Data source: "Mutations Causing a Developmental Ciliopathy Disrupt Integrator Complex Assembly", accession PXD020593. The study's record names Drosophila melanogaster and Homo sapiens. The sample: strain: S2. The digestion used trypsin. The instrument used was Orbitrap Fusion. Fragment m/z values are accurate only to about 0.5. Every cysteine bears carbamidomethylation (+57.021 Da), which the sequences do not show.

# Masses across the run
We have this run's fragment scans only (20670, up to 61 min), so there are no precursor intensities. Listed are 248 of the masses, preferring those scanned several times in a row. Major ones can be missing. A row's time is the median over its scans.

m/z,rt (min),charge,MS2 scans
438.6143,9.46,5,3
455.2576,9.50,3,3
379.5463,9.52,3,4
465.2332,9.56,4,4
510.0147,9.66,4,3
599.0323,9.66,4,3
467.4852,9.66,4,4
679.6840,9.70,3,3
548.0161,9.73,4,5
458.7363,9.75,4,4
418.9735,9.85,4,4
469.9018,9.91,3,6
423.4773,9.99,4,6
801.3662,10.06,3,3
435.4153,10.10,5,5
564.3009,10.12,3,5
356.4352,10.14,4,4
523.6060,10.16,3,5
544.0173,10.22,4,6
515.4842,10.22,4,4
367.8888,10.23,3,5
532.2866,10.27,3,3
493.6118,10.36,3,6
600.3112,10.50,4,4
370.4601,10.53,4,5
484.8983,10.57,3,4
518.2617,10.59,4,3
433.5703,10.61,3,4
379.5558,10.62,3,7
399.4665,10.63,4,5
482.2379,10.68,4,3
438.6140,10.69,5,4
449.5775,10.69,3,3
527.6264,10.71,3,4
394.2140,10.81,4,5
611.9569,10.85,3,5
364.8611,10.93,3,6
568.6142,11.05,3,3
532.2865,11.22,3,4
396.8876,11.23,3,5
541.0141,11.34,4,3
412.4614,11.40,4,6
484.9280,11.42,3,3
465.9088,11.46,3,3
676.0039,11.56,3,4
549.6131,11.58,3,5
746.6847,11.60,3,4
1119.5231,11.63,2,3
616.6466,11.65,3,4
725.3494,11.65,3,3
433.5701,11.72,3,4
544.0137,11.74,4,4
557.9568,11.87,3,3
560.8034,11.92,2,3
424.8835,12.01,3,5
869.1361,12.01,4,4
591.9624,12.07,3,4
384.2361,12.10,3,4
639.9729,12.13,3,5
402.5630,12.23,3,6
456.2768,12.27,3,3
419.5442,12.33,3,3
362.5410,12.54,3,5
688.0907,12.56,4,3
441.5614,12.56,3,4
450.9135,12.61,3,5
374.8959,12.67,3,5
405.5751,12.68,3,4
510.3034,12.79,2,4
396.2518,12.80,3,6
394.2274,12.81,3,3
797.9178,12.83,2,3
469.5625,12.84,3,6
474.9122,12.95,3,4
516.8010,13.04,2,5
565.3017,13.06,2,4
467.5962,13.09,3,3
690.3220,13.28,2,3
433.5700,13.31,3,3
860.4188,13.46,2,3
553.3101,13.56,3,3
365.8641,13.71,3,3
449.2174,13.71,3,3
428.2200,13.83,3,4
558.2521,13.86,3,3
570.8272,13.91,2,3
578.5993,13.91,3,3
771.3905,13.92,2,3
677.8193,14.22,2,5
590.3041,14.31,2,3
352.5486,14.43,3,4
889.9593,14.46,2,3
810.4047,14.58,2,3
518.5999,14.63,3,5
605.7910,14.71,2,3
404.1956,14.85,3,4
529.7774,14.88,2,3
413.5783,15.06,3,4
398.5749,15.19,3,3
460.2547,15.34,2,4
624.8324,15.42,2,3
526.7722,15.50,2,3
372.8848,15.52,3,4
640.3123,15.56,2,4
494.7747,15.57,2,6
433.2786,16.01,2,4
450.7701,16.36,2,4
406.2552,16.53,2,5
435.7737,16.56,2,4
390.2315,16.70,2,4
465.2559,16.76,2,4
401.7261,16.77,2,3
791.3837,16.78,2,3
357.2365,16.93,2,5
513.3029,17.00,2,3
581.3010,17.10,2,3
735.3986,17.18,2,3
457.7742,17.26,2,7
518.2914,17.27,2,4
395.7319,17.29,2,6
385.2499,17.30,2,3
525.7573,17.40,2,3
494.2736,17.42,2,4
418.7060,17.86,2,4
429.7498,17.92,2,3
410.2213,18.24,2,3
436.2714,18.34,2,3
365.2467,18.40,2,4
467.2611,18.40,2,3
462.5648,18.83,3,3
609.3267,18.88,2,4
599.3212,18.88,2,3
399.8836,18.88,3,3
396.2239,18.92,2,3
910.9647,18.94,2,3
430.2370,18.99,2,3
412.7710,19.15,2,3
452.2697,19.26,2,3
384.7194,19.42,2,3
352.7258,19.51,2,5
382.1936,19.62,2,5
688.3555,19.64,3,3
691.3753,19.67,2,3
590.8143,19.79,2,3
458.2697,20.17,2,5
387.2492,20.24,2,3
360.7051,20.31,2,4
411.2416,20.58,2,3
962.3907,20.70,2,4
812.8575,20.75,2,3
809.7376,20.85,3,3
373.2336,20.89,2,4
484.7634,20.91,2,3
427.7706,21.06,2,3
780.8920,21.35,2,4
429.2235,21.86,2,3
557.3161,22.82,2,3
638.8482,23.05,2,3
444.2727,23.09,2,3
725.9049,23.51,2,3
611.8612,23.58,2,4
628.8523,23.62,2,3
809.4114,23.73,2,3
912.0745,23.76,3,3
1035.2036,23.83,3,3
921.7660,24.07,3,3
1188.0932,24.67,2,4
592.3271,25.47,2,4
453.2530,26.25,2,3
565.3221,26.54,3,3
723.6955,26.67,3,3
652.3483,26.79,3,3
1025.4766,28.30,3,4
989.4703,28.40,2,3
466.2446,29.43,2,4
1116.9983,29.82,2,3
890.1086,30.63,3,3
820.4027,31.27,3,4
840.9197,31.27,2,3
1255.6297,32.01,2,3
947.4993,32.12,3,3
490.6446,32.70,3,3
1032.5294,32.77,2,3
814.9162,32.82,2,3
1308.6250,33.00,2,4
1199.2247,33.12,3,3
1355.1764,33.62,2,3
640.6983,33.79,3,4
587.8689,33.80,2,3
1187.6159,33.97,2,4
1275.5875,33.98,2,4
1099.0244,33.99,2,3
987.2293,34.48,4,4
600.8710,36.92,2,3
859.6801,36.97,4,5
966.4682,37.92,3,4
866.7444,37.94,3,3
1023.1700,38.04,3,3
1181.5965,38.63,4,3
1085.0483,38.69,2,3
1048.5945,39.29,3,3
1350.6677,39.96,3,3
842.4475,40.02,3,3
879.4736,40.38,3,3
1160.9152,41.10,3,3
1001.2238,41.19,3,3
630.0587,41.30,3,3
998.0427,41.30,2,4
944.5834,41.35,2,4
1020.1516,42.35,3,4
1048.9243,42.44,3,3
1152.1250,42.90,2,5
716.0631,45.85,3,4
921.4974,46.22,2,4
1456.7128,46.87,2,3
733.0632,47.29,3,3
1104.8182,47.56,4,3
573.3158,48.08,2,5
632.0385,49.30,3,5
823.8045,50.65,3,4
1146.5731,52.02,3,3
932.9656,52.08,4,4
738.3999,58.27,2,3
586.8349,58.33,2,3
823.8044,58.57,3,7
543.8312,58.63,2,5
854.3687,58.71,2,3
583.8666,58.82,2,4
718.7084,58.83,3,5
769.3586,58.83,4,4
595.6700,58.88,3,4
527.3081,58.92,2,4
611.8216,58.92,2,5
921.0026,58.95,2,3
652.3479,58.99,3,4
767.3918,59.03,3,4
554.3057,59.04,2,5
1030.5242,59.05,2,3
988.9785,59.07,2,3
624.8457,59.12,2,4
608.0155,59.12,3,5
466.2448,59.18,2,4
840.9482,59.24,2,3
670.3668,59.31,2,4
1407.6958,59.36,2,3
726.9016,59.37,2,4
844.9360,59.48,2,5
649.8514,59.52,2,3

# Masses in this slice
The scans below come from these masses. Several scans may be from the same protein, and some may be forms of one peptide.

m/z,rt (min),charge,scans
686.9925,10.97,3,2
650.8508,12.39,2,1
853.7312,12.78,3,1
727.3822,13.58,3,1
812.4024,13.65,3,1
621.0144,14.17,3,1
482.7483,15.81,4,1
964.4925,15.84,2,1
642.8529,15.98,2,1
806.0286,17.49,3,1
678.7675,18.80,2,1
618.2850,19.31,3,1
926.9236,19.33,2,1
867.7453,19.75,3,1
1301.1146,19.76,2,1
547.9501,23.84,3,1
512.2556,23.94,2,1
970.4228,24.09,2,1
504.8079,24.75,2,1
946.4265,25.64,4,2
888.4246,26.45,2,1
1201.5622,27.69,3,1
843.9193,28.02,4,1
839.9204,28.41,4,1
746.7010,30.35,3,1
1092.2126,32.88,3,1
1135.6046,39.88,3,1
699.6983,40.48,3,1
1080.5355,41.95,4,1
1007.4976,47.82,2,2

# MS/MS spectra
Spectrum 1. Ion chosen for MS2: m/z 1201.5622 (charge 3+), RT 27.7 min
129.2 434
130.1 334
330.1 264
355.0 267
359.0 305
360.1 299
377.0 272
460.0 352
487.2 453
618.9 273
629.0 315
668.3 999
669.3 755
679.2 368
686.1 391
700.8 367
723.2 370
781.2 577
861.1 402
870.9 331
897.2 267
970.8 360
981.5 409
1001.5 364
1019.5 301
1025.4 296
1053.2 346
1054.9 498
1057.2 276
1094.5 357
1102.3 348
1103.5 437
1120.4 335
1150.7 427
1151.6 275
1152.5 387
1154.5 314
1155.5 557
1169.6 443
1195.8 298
Call: KLNNTDSSLEGSGLNDSMDLEDLEEDLPSHTVK
ID confidence: probable, 90%
Protein: SD06626p (Chro, Q8T9D1)
Matched peaks:
- y3-NH3, 330.1
- b9++, 487.2
- y6, 668.3
- b6, 686.1
- y7, 781.2
- y9, 1025.4
- b10, 1102.3
- y20++, 1150.7
- y10, 1154.5

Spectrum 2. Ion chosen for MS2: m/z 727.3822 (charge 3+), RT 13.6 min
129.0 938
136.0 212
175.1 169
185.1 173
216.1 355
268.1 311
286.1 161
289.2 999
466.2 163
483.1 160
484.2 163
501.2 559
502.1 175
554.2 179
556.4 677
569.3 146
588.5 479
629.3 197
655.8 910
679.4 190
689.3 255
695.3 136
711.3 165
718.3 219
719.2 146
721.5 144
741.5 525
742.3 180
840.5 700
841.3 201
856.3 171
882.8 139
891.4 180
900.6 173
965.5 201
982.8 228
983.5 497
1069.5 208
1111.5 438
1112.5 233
Call: SKPSTPTPSSVPSAGAVKPN[+0.9840]NR
ID confidence: favoured, 80%
Other candidates: SKPSTPTPSSVPSAGAVKPNN[+0.9840]R (outside chance, 10%)
Localization is not certain.
Protein: SD06626p (Chro, Q8T9D1)
Matched peaks for the first candidate:
- y1, 175.1
- b2, 216.1
- y2, 289.2
- b5-H2O or y4-H2O, 483.1
- b5-NH3 or y4-NH3, 484.2
- y4 or b5, 501.2
- y11++, 556.4
- y5, 629.3
- y20+++, 655.8
- y6-NH3, 711.3
- b16-NH3++ or b16-H2O++, 718.3
- parent-H2O+++, 721.5
- y15++, 741.5
- y17++ or b18++, 840.5
- y8, 856.3
- y18++, 891.4
- y20++, 982.8
- b11, 1069.5
- y11, 1111.5
- y11 isotope, 1112.5

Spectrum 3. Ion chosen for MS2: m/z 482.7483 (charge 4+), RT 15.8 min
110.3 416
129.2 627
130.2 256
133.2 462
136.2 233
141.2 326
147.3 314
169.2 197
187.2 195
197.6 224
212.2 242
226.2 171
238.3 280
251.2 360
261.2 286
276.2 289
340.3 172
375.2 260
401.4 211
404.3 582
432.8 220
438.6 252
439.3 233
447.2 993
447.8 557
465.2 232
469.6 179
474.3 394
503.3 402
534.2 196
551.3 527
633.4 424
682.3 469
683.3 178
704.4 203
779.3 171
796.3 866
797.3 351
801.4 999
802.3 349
Call: KQM[+15.9949]VCDVLHPGLSSVNK
ID confidence: secure, 99%
Protein: 40S ribosomal protein S24 (RpS24, Q9W229)
Matched peaks:
- H immonium, 110.3
- b2++ or y1-H2O, 129.2
- y1, 147.3
- y2, 261.2
- y8++, 401.4
- b3, 404.3
- b7++, 439.3
- y4, 447.2
- y9++, 469.6
- b4, 503.3
- y5, 534.2
- y12++, 633.4
- y7, 704.4
- y8, 801.4
- y8 isotope, 802.3

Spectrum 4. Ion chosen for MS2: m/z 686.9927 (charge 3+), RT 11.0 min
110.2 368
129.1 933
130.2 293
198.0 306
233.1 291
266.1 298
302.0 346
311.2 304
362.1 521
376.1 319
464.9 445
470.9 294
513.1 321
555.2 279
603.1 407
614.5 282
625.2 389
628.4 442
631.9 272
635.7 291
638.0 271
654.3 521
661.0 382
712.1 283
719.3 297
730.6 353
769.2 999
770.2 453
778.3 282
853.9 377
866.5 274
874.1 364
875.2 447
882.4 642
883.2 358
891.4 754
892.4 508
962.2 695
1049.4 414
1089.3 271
Call: HQAQCSGIQSANSSQLSQK
ID confidence: secure, 99%
Protein: Misexpression suppressor of ras 4, isoform A (MESR4, A1ZAV3)
Matched peaks:
- H immonium, 110.2
- y1-H2O, 129.1
- b4++, 233.1
- b2, 266.1
- y3, 362.1
- y5, 603.1
- b5, 625.2
- b6, 712.1
- b7, 769.2
- b7 isotope, 770.2
- b8, 882.4
- b8 isotope, 883.2
- y8, 891.4
- y8 isotope, 892.4
- y9, 962.2
- y10, 1049.4

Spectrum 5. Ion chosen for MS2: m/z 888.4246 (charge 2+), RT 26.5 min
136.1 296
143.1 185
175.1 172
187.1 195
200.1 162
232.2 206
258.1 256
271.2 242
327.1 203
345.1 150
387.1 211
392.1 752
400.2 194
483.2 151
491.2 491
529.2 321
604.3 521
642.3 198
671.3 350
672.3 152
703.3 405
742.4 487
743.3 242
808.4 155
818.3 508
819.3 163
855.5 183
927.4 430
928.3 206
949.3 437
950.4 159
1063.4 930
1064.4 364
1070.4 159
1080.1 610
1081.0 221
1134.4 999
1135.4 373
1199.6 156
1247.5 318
Call: AAQEELANMDVLVCGR
ID confidence: secure, 99%
Protein: SD06626p (Chro, Q8T9D1)
Matched peaks:
- b2, 143.1
- y1, 175.1
- y2, 232.2
- b3, 271.2
- y3, 392.1
- b4, 400.2
- y4, 491.2
- b5, 529.2
- y5, 604.3
- b6, 642.3
- y6, 703.3
- y14-H2O++, 808.4
- y7, 818.3
- y7 isotope, 819.3
- y8, 949.3
- y8 isotope, 950.4
- y9, 1063.4
- y9 isotope, 1064.4
- y10, 1134.4
- y10 isotope, 1135.4
- y11, 1247.5

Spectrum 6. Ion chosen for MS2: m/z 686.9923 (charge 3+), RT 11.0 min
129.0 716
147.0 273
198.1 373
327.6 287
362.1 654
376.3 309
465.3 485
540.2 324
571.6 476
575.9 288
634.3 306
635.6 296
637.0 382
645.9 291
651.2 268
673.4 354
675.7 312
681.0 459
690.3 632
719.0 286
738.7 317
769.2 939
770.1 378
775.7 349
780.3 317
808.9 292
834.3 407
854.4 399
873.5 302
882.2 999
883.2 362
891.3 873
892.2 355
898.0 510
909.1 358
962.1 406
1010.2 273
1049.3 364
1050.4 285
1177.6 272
The same precursor as scan 4 and at about the same time. Shared peaks include scan 4's b7, b8, y3, y8 and y10.
Call: HQAQCSGIQSANSSQLSQK
ID confidence: secure, 99%
Protein: Misexpression suppressor of ras 4, isoform A (MESR4, A1ZAV3)
Matched peaks:
- y1-H2O, 129.0
- y1, 147.0
- y3, 362.1
- b4, 465.3
- b11-H2O++, 575.9
- y12++, 645.9
- parent-H2O+++, 681.0
- y6, 690.3
- b7, 769.2
- b7 isotope, 770.1
- b8, 882.2
- b8 isotope, 883.2
- y8, 891.3
- y8 isotope, 892.2
- b9, 1010.2
- y10, 1049.3
- y10 isotope, 1050.4
- y11, 1177.6

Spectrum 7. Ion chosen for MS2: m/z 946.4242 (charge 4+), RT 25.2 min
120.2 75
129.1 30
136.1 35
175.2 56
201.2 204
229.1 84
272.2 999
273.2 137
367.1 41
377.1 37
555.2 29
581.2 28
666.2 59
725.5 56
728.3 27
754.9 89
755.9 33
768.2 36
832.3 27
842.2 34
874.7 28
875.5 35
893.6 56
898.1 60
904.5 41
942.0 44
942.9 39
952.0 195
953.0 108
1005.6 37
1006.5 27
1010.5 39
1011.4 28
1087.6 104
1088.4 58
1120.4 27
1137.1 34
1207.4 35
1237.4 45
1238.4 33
Call: DIFDNYGEDGLKGGQPGPDGGGQPGAYTYQFHGDPR
ID confidence: probable, 90%
Protein: DnaJ protein homolog 1 (DnaJ-1, Q24133)
Matched peaks:
- F immonium, 120.2
- Y immonium, 136.1
- y1, 175.2
- a2, 201.2
- b2, 229.1
- y2, 272.2
- y5, 581.2
- y21+++, 725.5
- y6, 728.3
- y13++, 754.9
- y17++, 904.5
- parent-H2O++++, 942.0
- y19++, 1010.5
- y21++, 1087.6
- y9, 1120.4

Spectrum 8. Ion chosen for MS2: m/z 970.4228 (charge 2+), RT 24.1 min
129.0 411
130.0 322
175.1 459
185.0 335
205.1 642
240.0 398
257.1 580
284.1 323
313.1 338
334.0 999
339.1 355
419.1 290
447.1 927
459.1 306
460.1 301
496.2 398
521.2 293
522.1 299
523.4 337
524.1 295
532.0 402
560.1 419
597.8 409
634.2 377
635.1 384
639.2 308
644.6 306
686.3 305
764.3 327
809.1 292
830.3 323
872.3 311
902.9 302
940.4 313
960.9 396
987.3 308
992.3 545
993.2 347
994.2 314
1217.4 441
Call: M[+15.9949]GEIIYTEDSTSSGMFR
ID confidence: secure, 99%
Protein: SD06626p (Chro, Q8T9D1)
Matched peaks:
- y1, 175.1
- b2, 205.1
- b3, 334.0
- a4, 419.1
- b4, 447.1
- y8, 872.3
- y9, 987.3
- y11, 1217.4

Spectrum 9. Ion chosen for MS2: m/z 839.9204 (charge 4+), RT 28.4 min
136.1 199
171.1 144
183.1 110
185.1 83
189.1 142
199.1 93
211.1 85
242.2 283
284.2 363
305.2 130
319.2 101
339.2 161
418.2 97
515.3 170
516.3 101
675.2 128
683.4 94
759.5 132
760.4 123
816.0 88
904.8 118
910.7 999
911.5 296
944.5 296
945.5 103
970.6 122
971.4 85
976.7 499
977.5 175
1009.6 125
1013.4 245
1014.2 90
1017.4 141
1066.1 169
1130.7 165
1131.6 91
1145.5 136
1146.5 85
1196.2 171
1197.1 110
Call: STIQPTPLQMELEEEIHQHQAQLCPITGK
ID confidence: secure, 99%
Protein: SD06626p (Chro, Q8T9D1)
Matched peaks:
- b2-H2O, 171.1
- b2, 189.1
- b3-H2O, 284.2
- y3, 305.2
- y4, 418.2
- y5, 515.3
- y6, 675.2
- y13++, 759.5
- y14++, 816.0
- y23+++, 910.7
- y25+++, 976.7
- y17++, 1009.6
- y18++, 1066.1
- y19++, 1130.7
- y20++, 1196.2

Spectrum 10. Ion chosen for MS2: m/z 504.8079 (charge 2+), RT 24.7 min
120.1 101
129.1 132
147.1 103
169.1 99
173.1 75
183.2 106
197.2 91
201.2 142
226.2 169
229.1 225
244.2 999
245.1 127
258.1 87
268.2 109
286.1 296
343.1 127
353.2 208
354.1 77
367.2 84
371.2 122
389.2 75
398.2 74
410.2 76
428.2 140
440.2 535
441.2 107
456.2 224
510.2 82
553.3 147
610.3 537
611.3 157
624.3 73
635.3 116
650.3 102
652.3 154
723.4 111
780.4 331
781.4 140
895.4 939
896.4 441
Call: IN[+0.9840]GLGLPVPK
ID confidence: secure, 99%
Protein: DnaJ protein homolog 1 (DnaJ-1, Q24133)
Matched peaks:
- y1-H2O, 129.1
- y1, 147.1
- a2, 201.2
- y2-H2O, 226.2
- b2, 229.1
- y2, 244.2
- a3, 258.1
- b3-H2O, 268.2
- b3, 286.1
- y3, 343.1
- a4, 371.2
- a5, 428.2
- y4, 440.2
- y4 isotope, 441.2
- b5, 456.2
- y5, 553.3
- y6, 610.3
- y6 isotope, 611.3
- y7, 723.4
- y8, 780.4
- y8 isotope, 781.4
- y9, 895.4
- y9 isotope, 896.4

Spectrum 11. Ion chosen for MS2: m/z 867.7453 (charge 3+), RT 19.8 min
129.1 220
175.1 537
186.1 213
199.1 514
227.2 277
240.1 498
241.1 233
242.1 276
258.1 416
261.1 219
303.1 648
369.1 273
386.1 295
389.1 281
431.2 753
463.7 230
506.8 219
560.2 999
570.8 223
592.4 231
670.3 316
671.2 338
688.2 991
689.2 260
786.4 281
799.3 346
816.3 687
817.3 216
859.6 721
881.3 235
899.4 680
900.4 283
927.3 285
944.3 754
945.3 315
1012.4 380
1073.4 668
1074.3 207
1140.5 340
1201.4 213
Call: LIGQEETQLQMEQEQQQEQQR
ID confidence: secure, 99%
Protein: SD06626p (Chro, Q8T9D1)
Matched peaks:
- y1, 175.1
- a2, 199.1
- b2, 227.2
- y2, 303.1
- b7++, 386.1
- y3, 431.2
- b9++, 506.8
- y4, 560.2
- b10++, 570.8
- b6, 670.3
- y5-NH3, 671.2
- y5, 688.2
- y5 isotope, 689.2
- y12-H2O++, 786.4
- y6-NH3, 799.3
- y6, 816.3
- y6 isotope, 817.3
- b8-H2O, 881.3
- b8, 899.4
- b8 isotope, 900.4
- y7-NH3, 927.3
- y7, 944.3
- y7 isotope, 945.3
- b9 or b17-H2O++, 1012.4
- y8, 1073.4
- y8 isotope, 1074.3
- b10, 1140.5
- y9, 1201.4

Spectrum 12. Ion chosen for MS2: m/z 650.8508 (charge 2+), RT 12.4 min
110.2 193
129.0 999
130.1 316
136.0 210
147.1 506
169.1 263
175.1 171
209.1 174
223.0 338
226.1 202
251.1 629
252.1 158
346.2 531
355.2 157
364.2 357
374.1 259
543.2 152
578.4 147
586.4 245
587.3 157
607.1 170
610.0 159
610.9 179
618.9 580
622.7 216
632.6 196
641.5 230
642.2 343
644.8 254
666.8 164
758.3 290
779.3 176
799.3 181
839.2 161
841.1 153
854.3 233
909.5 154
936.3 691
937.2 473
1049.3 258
Call: KPEM[+15.9949]PNTINLK
ID confidence: secure, 99%
Protein: SD06626p (Chro, Q8T9D1)
Matched peaks:
- y1-H2O, 129.0
- y1, 147.1
- b2-NH3, 209.1
- b2, 226.1
- b3, 355.2
- y3, 374.1
- y7, 799.3
- b8-H2O, 909.5

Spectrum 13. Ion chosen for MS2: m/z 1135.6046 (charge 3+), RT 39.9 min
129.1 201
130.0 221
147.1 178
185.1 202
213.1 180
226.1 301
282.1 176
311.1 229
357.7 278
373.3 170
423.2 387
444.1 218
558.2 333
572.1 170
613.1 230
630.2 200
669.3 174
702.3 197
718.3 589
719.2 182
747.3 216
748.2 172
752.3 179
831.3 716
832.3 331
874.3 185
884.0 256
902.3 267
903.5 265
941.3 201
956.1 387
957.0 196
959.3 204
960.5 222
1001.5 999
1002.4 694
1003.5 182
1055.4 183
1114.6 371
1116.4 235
Call: LVSDTGEEAGPPIDLPAGITTQQLGLICNALLK
ID confidence: probable, 90%
Protein: Protein Notchless (Nle, Q9VPR4)
Matched peaks:
- y1-H2O, 129.1
- y1-NH3, 130.0
- y1, 147.1
- a2, 185.1
- b2, 213.1
- b3-H2O, 282.1
- y3, 373.3
- y4, 444.1
- y5, 558.2
- b7, 702.3
- y6, 718.3
- y6 isotope, 719.2
- y7, 831.3
- y7 isotope, 832.3
- a9, 874.3
- b9, 902.3
- b10-H2O, 941.3
- y18++, 956.1
- b10, 959.3
- y9, 1001.5
- y9 isotope, 1002.4
- y10, 1114.6

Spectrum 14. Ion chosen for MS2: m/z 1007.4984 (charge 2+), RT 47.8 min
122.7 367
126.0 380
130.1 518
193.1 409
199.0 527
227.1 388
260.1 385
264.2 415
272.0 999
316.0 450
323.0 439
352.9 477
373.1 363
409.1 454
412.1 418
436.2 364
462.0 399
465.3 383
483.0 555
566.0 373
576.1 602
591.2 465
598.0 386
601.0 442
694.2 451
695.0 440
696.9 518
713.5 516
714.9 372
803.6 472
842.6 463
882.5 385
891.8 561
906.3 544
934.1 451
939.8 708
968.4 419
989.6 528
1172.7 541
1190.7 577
Call: unidentified

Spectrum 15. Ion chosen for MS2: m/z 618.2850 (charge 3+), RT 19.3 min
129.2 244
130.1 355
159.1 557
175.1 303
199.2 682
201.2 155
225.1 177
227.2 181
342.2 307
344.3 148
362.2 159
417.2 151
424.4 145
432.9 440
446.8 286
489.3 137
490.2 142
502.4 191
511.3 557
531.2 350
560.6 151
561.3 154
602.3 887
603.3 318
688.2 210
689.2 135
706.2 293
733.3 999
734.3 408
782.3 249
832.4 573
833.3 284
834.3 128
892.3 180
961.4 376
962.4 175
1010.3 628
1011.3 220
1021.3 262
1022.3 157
Call: SHHENTWEVMANLER
ID confidence: secure, 99%
Protein: SD06626p (Chro, Q8T9D1)
Matched peaks:
- W immonium, 159.1
- y1, 175.1
- b2, 225.1
- b3, 362.2
- y3, 417.2
- b7++, 446.8
- b8++, 511.3
- y4, 531.2
- b9++ or b14+++, 560.6
- y5, 602.3
- y5 isotope, 603.3
- b6-H2O, 688.2
- b6, 706.2
- y6, 733.3
- y6 isotope, 734.3
- y7, 832.4
- y7 isotope, 833.3
- b7, 892.3
- y8, 961.4
- y8 isotope, 962.4
- b8, 1021.3
- b8 isotope, 1022.3

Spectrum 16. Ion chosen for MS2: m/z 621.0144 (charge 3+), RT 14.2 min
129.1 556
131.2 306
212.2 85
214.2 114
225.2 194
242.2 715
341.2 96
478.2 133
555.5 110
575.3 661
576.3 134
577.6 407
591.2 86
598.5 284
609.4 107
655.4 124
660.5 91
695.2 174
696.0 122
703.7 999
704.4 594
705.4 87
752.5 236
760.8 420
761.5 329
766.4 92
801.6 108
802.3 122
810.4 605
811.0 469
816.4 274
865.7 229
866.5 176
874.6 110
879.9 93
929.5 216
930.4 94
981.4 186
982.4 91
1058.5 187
Call: IQVNPNHEIIKPTTTR
ID confidence: secure, 99%
Protein: DnaJ protein homolog 1 (DnaJ-1, Q24133)
Matched peaks:
- a2, 214.2
- b2-NH3, 225.2
- b2, 242.2
- b3, 341.2
- y4, 478.2
- y5, 575.3
- y5 isotope, 576.3
- y10++, 598.5
- y11++, 655.4
- y12++ or y6, 703.7
- y13++, 760.8
- y14-H2O++, 801.6
- y14++, 810.4
- y7, 816.4
- y15++, 874.6
- y8, 929.5
- y8 isotope, 930.4
- y9, 1058.5

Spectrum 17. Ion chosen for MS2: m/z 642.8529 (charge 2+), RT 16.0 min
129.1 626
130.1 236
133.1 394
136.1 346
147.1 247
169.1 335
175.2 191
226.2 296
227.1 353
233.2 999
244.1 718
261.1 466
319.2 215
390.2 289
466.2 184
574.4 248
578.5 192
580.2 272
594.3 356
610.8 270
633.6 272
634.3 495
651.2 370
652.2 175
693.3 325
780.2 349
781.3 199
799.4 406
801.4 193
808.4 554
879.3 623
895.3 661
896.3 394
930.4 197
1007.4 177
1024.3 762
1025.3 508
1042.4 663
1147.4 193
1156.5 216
Against scan 12, this peptide measures about 16.00 Da lighter. The peaks in common include scan 12's b2, y1 and y7.
Call: KPEMPNTINLK
ID confidence: secure, 99%
Protein: SD06626p (Chro, Q8T9D1)
Matched peaks:
- y1-H2O, 129.1
- y1, 147.1
- b2, 226.2
- y8++, 466.2
- y10++, 578.5
- parent-H2O++, 633.6
- b7-H2O, 780.2
- y7, 799.4
- y8, 930.4
- b9-H2O, 1007.4
- y10, 1156.5

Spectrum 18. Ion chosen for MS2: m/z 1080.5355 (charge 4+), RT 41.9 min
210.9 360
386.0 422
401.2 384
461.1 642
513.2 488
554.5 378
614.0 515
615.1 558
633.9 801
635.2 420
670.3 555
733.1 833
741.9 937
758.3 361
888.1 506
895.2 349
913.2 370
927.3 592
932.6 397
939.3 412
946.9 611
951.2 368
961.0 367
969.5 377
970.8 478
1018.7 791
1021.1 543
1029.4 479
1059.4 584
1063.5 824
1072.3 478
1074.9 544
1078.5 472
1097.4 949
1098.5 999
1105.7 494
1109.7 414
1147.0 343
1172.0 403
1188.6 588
Call: none found

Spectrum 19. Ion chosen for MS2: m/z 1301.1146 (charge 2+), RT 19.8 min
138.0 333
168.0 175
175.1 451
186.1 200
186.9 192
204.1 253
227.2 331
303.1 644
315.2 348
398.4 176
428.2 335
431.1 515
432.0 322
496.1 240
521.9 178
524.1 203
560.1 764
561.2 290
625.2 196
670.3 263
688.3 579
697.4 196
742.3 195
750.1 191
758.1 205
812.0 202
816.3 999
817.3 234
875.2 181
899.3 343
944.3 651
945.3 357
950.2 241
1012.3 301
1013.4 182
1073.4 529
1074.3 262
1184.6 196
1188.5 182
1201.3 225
Same neutral mass as scan 11, at another charge and at about the same time. The peaks in common include that scan's y2, y3, y4, y5, y6, y7, y8 and y9.
Call: LIGQEETQLQMEQEQQQEQQR
ID confidence: secure, 99%
Protein: SD06626p (Chro, Q8T9D1)
Matched peaks:
- y1, 175.1
- b2, 227.2
- y2, 303.1
- y3, 431.1
- b5-NH3, 524.1
- y4, 560.1
- y4 isotope, 561.2
- b6, 670.3
- y5, 688.3
- y6, 816.3
- y6 isotope, 817.3
- b8, 899.3
- y7, 944.3
- y7 isotope, 945.3
- b9, 1012.3
- b9 isotope, 1013.4
- y8, 1073.4
- y8 isotope, 1074.3
- y9, 1201.3

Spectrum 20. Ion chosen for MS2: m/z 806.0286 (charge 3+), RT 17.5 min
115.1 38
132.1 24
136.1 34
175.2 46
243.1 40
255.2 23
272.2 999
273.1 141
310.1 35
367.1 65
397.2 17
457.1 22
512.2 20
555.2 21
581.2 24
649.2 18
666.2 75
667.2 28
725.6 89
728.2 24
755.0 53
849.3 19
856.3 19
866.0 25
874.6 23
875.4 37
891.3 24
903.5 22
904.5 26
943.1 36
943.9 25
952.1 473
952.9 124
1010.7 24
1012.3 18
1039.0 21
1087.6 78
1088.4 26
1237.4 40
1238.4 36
Relative to scan 7, this peptide measures about 1366.60 Da lighter. Recurring here: scan 7's y2, y5, y6, y13++, y17++, y19++, y21++ and y21+++.
Call: GGQPGPDGGGQPGAYTYQFHGDPR
ID confidence: secure, 98%
Protein: DnaJ protein homolog 1 (DnaJ-1, Q24133)
Matched peaks:
- b2, 115.1
- Y immonium, 136.1
- y1, 175.2
- b3, 243.1
- y2-NH3, 255.2
- y2, 272.2
- b5, 397.2
- y5, 581.2
- b8, 666.2
- b8 isotope, 667.2
- y21+++, 725.6
- y6, 728.2
- y13++, 755.0
- y7, 856.3
- b11-NH3, 891.3
- y17++, 904.5
- y19++, 1010.7
- y20++, 1039.0
- y21++, 1087.6

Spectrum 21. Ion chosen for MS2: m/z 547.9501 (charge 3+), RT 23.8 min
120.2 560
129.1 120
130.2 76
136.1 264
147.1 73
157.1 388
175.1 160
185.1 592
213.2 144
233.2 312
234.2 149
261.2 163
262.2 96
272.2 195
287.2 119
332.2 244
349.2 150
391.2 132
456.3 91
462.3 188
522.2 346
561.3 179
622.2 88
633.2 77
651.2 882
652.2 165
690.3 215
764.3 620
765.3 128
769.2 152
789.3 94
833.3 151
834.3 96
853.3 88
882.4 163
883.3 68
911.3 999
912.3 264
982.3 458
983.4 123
Call: FKEIAEAYEVLSDK
ID confidence: secure, 99%
Protein: DnaJ protein homolog 1 (DnaJ-1, Q24133)
Matched peaks:
- F immonium, 120.2
- y1-H2O, 129.1
- Y immonium, 136.1
- y1, 147.1
- y3++, 175.1
- y3-NH3, 332.2
- y3, 349.2
- y4, 462.3
- y5, 561.3
- y6, 690.3
- b7, 789.3
- y7, 853.3

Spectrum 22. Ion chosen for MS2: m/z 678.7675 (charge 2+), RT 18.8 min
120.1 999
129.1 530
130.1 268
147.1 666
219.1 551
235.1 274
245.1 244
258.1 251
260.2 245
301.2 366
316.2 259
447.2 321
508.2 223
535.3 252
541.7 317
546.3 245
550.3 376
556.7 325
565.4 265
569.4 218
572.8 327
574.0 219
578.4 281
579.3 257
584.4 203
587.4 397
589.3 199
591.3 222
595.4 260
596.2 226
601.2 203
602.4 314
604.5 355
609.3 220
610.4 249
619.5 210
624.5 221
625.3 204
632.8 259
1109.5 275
Call: no confident match

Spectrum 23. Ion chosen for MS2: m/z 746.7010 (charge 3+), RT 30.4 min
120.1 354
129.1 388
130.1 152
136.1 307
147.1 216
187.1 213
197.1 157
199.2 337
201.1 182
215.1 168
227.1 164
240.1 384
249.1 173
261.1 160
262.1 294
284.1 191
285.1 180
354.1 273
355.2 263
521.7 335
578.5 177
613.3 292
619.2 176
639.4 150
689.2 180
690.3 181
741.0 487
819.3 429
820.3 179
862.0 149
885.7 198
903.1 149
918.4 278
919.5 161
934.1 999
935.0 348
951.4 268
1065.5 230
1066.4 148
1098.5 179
Call: QQDPPIEHDLFVSLEEVDK
ID confidence: probable, 90%
Protein: DnaJ protein homolog 1 (DnaJ-1, Q24133)
Matched peaks:
- F immonium, 120.1
- y1-H2O, 129.1
- y1, 147.1
- b2-NH3, 240.1
- y2, 262.1
- b3-H2O, 354.1
- b9-H2O++, 521.7
- b10-H2O++, 578.5
- y5, 619.2
- parent-H2O+++, 741.0
- y7, 819.3
- y7 isotope, 820.3
- y15++, 885.7
- y8, 918.4
- y8 isotope, 919.5
- y16++, 934.1
- y9, 1065.5
- y9 isotope, 1066.4

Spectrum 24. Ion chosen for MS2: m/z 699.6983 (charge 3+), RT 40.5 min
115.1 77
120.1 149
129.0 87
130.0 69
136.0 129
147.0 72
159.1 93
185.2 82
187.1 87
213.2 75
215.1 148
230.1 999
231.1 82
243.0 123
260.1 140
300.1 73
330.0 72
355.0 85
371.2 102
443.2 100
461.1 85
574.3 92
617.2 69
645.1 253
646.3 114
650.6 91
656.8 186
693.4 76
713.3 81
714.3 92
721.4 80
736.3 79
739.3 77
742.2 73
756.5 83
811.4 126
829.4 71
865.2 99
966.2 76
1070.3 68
Call: FPDTLAPSLQNQLSELLPN
ID confidence: probable, 90%
Protein: DnaJ protein homolog 1 (DnaJ-1, Q24133)
Matched peaks:
- y1-H2O, 115.1
- F immonium, 120.1
- y2-NH3, 213.2
- y2, 230.1
- b4-H2O, 443.2
- b4, 461.1
- b5, 574.3
- a6, 617.2
- b6, 645.1
- b12++, 656.8
- b13++, 713.3
- a7, 714.3
- b7, 742.2
- b8-H2O, 811.4
- b8, 829.4
- b10, 1070.3

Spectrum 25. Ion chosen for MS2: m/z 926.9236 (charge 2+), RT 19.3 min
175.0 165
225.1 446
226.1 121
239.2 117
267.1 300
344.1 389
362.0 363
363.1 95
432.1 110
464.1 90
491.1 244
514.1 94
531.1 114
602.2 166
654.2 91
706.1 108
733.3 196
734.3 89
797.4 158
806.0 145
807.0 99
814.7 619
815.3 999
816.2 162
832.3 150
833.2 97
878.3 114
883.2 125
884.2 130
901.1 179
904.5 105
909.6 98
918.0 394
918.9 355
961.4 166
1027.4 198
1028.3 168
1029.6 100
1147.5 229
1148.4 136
The same neutral mass as scan 15, at another charge and at about the same time. Recurring here: scan 15's b3, b6, y1, y4, y5, y6, y7 and y8.
Call: SHHENTWEVMANLER
ID confidence: secure, 99%
Protein: SD06626p (Chro, Q8T9D1)
Matched peaks:
- y1, 175.0
- b2, 225.1
- b3-H2O, 344.1
- b3, 362.0
- b3 isotope, 363.1
- b4, 491.1
- y4, 531.1
- y5, 602.2
- b6, 706.1
- y6, 733.3
- y6 isotope, 734.3
- y13++, 814.7
- y7, 832.3
- y7 isotope, 833.2
- parent-H2O++, 918.0
- y8, 961.4
- y9, 1147.5
- y9 isotope, 1148.4

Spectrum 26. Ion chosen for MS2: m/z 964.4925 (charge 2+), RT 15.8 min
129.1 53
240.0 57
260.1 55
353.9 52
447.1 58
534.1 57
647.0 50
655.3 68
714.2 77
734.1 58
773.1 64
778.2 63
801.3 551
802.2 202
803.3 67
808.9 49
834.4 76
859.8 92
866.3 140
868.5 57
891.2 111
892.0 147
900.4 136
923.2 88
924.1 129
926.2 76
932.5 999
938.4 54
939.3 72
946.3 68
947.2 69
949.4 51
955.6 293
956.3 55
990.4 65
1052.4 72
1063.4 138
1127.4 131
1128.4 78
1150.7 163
Same neutral mass as scan 3, at another charge and at about the same time. The peaks in common include that scan's y4, y5 and y8.
Call: KQM[+15.9949]VCDVLHPGLSSVNK
ID confidence: secure, 99%
Protein: 40S ribosomal protein S24 (RpS24, Q9W229)
Matched peaks:
- y1-H2O, 129.1
- b2-NH3, 240.0
- y4, 447.1
- y5, 534.1
- b6, 778.2
- y8, 801.3
- y8 isotope, 802.2
- y16++, 900.4
- y9, 938.4
- parent-H2O++, 955.6
- b8, 990.4
- b9, 1127.4
- b9 isotope, 1128.4
- y11, 1150.7

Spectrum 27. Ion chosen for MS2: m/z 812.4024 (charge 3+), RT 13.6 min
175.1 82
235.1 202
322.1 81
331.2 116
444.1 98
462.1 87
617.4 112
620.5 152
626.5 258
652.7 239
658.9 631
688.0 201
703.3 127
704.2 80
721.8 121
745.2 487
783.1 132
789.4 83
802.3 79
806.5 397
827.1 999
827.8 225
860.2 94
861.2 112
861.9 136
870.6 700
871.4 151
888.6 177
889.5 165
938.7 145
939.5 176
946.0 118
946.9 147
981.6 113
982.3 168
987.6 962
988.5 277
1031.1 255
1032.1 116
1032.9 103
Call: SDTASPHSPLPASSQVSPSSRPSR
ID confidence: probable, 90%
Protein: SD06626p (Chro, Q8T9D1)
Matched peaks:
- y1, 175.1
- b5-H2O, 444.1
- b5, 462.1
- y18+++, 626.5
- y19+++, 658.9
- y20+++, 688.0
- y14++, 721.8
- y22+++, 745.2
- parent-H2O+++, 806.5
- y16++, 827.1
- y17++, 870.6
- y19++, 987.6
- y20++, 1031.1

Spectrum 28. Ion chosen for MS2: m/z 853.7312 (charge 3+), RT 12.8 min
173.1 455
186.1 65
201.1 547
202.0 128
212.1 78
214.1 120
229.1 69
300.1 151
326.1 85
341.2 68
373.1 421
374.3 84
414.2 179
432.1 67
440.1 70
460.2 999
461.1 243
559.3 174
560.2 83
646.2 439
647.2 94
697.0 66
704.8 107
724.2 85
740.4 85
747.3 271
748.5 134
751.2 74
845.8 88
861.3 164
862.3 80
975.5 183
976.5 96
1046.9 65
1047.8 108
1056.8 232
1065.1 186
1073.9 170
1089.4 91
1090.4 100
Call: TVVNPNNNNTSNSNNNNTSVSPTR
ID confidence: probable, 90%
Protein: SD06626p (Chro, Q8T9D1)
Matched peaks:
- a2, 173.1
- b2, 201.1
- b3, 300.1
- y3, 373.1
- y3 isotope, 374.3
- b4, 414.2
- y4, 460.2
- y4 isotope, 461.1
- y5, 559.3
- y5 isotope, 560.2
- y6, 646.2
- y6 isotope, 647.2
- y7, 747.3
- y7 isotope, 748.5
- y8, 861.3
- y8 isotope, 862.3
- y9, 975.5
- y9 isotope, 976.5
- y20++, 1073.9
- y10, 1089.4

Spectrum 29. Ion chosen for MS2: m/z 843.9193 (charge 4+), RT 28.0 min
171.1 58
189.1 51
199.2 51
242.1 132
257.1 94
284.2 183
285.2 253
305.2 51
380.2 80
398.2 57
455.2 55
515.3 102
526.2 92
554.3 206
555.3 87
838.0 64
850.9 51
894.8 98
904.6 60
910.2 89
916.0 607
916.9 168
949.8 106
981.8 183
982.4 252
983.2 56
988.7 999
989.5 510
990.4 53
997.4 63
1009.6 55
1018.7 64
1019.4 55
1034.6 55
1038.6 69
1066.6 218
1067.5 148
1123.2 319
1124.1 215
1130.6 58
Compared with scan 9, this peptide measures about 16.00 Da heavier. Recurring here: scan 9's b2, y3, y5, y17++ and y19++. Moved by the same mass, divided by the ion's charge: that scan's y23+++ to 916.0, y25+++ to 981.8.
Call: STIQPTPLQM[+15.9949]ELEEEIHQHQAQLCPITGK
ID confidence: probable, 90%
Protein: SD06626p (Chro, Q8T9D1)
Matched peaks:
- b2-H2O, 171.1
- b2, 189.1
- b3-H2O, 284.2
- y3, 305.2
- y5, 515.3
- y23+++, 916.0
- y24+++, 949.8
- y25+++, 981.8
- y17++, 1009.6
- y19++, 1130.6

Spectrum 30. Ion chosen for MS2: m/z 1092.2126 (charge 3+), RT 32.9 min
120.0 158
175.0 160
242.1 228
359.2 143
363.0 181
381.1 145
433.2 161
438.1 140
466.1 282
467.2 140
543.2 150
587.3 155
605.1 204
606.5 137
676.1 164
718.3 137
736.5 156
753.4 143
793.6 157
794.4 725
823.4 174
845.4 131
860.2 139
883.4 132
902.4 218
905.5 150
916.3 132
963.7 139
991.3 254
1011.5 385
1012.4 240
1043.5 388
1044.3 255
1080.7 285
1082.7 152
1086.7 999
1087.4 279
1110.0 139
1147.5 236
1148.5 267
Call: ENHGANIFGVAFNTLLGKDEPQVFATAGSNR
ID confidence: probable, 90%
Protein: Polycomb protein esc (esc, Q24338)
Matched peaks:
- F immonium, 120.0
- y1, 175.0
- y3-NH3, 359.2
- b3-H2O, 363.0
- b3, 381.1
- y4, 433.2
- b4, 438.1
- y6-H2O, 587.3
- y6 or b6-H2O, 605.1
- y7, 676.1
- b7-H2O, 718.3
- b15++, 793.6
- y8, 823.4
- y16++, 845.4
- b8, 883.4
- y17++, 902.4
- y9-NH3, 905.5
- y29+++, 1011.5
- y30-H2O+++, 1043.5
- y11, 1147.5

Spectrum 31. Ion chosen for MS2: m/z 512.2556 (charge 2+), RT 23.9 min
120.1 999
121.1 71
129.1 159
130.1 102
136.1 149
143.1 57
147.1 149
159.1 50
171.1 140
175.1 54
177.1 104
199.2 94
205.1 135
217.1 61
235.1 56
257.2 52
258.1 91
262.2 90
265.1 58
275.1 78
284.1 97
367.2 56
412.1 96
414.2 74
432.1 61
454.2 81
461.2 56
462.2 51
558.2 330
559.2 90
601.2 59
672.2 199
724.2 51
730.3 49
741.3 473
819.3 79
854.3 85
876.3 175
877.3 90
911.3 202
Call: FGFNPWQK
ID confidence: secure, 99%
Protein: Polycomb protein esc (esc, Q24338)
Matched peaks:
- y1, 147.1
- W immonium, 159.1
- a2, 177.1
- b2, 205.1
- y2-H2O, 257.2
- y2-NH3, 258.1
- y2, 275.1
- y3, 461.2
- y4, 558.2
- y4 isotope, 559.2
- y5, 672.2
- y6, 819.3
- y7, 876.3

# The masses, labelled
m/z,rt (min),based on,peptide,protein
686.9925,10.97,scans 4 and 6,HQAQCSGIQSANSSQLSQK,MESR4
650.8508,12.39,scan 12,KPEM[+15.9949]PNTINLK,Chro
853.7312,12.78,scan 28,TVVNPNNNNTSNSNNNNTSVSPTR,Chro
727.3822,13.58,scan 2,SKPSTPTPSSVPSAGAVKPN[+0.9840]NR (site uncertain),Chro
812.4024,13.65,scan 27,SDTASPHSPLPASSQVSPSSRPSR,Chro
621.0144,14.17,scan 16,IQVNPNHEIIKPTTTR,DnaJ-1
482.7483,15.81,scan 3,KQM[+15.9949]VCDVLHPGLSSVNK,RpS24
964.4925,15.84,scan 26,KQM[+15.9949]VCDVLHPGLSSVNK,RpS24
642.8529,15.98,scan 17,KPEMPNTINLK,Chro
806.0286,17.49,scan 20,GGQPGPDGGGQPGAYTYQFHGDPR,DnaJ-1
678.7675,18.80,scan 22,unlabelled,-
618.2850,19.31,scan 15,SHHENTWEVMANLER,Chro
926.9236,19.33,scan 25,SHHENTWEVMANLER,Chro
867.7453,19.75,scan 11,LIGQEETQLQMEQEQQQEQQR,Chro
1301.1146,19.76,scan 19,LIGQEETQLQMEQEQQQEQQR,Chro
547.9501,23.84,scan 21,FKEIAEAYEVLSDK,DnaJ-1
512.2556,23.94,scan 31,FGFNPWQK,esc
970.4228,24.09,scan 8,M[+15.9949]GEIIYTEDSTSSGMFR,Chro
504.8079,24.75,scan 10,IN[+0.9840]GLGLPVPK,DnaJ-1
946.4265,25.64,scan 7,DIFDNYGEDGLKGGQPGPDGGGQPGAYTYQFHGDPR,DnaJ-1
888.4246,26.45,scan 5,AAQEELANMDVLVCGR,Chro
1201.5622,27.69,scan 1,KLNNTDSSLEGSGLNDSMDLEDLEEDLPSHTVK,Chro
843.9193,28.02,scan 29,STIQPTPLQM[+15.9949]ELEEEIHQHQAQLCPITGK,Chro
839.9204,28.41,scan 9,STIQPTPLQMELEEEIHQHQAQLCPITGK,Chro
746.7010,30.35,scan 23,QQDPPIEHDLFVSLEEVDK,DnaJ-1
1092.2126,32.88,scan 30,ENHGANIFGVAFNTLLGKDEPQVFATAGSNR,esc
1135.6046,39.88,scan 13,LVSDTGEEAGPPIDLPAGITTQQLGLICNALLK,Nle
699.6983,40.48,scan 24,FPDTLAPSLQNQLSELLPN,DnaJ-1
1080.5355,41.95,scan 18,unlabelled,-
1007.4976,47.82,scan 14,unlabelled,-

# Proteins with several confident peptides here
- Scans 1, 2, 5, 8, 9, 11, 12, 15, 17, 19, 25, 27, 28 and 29: 10 peptides of SD06626p (Chro, Q8T9D1). These scans cover residues 20-35, 138-161, 185-206, 248-262, 300-323, 373-405, 446-473 and 681-730 of its 926 residues.
- Scans 7, 10, 16, 20, 21, 23 and 24: 7 peptides of DnaJ protein homolog 1 (DnaJ-1, Q24133). These scans cover residues 45-58, 62-97, 154-172, 274-289, 291-300 and 316-334 of its 334 residues.
- Scans 30 and 31: 2 peptides of Polycomb protein esc (esc, Q24338). These scans cover residues 70-100 and 348-355 of its 425 residues.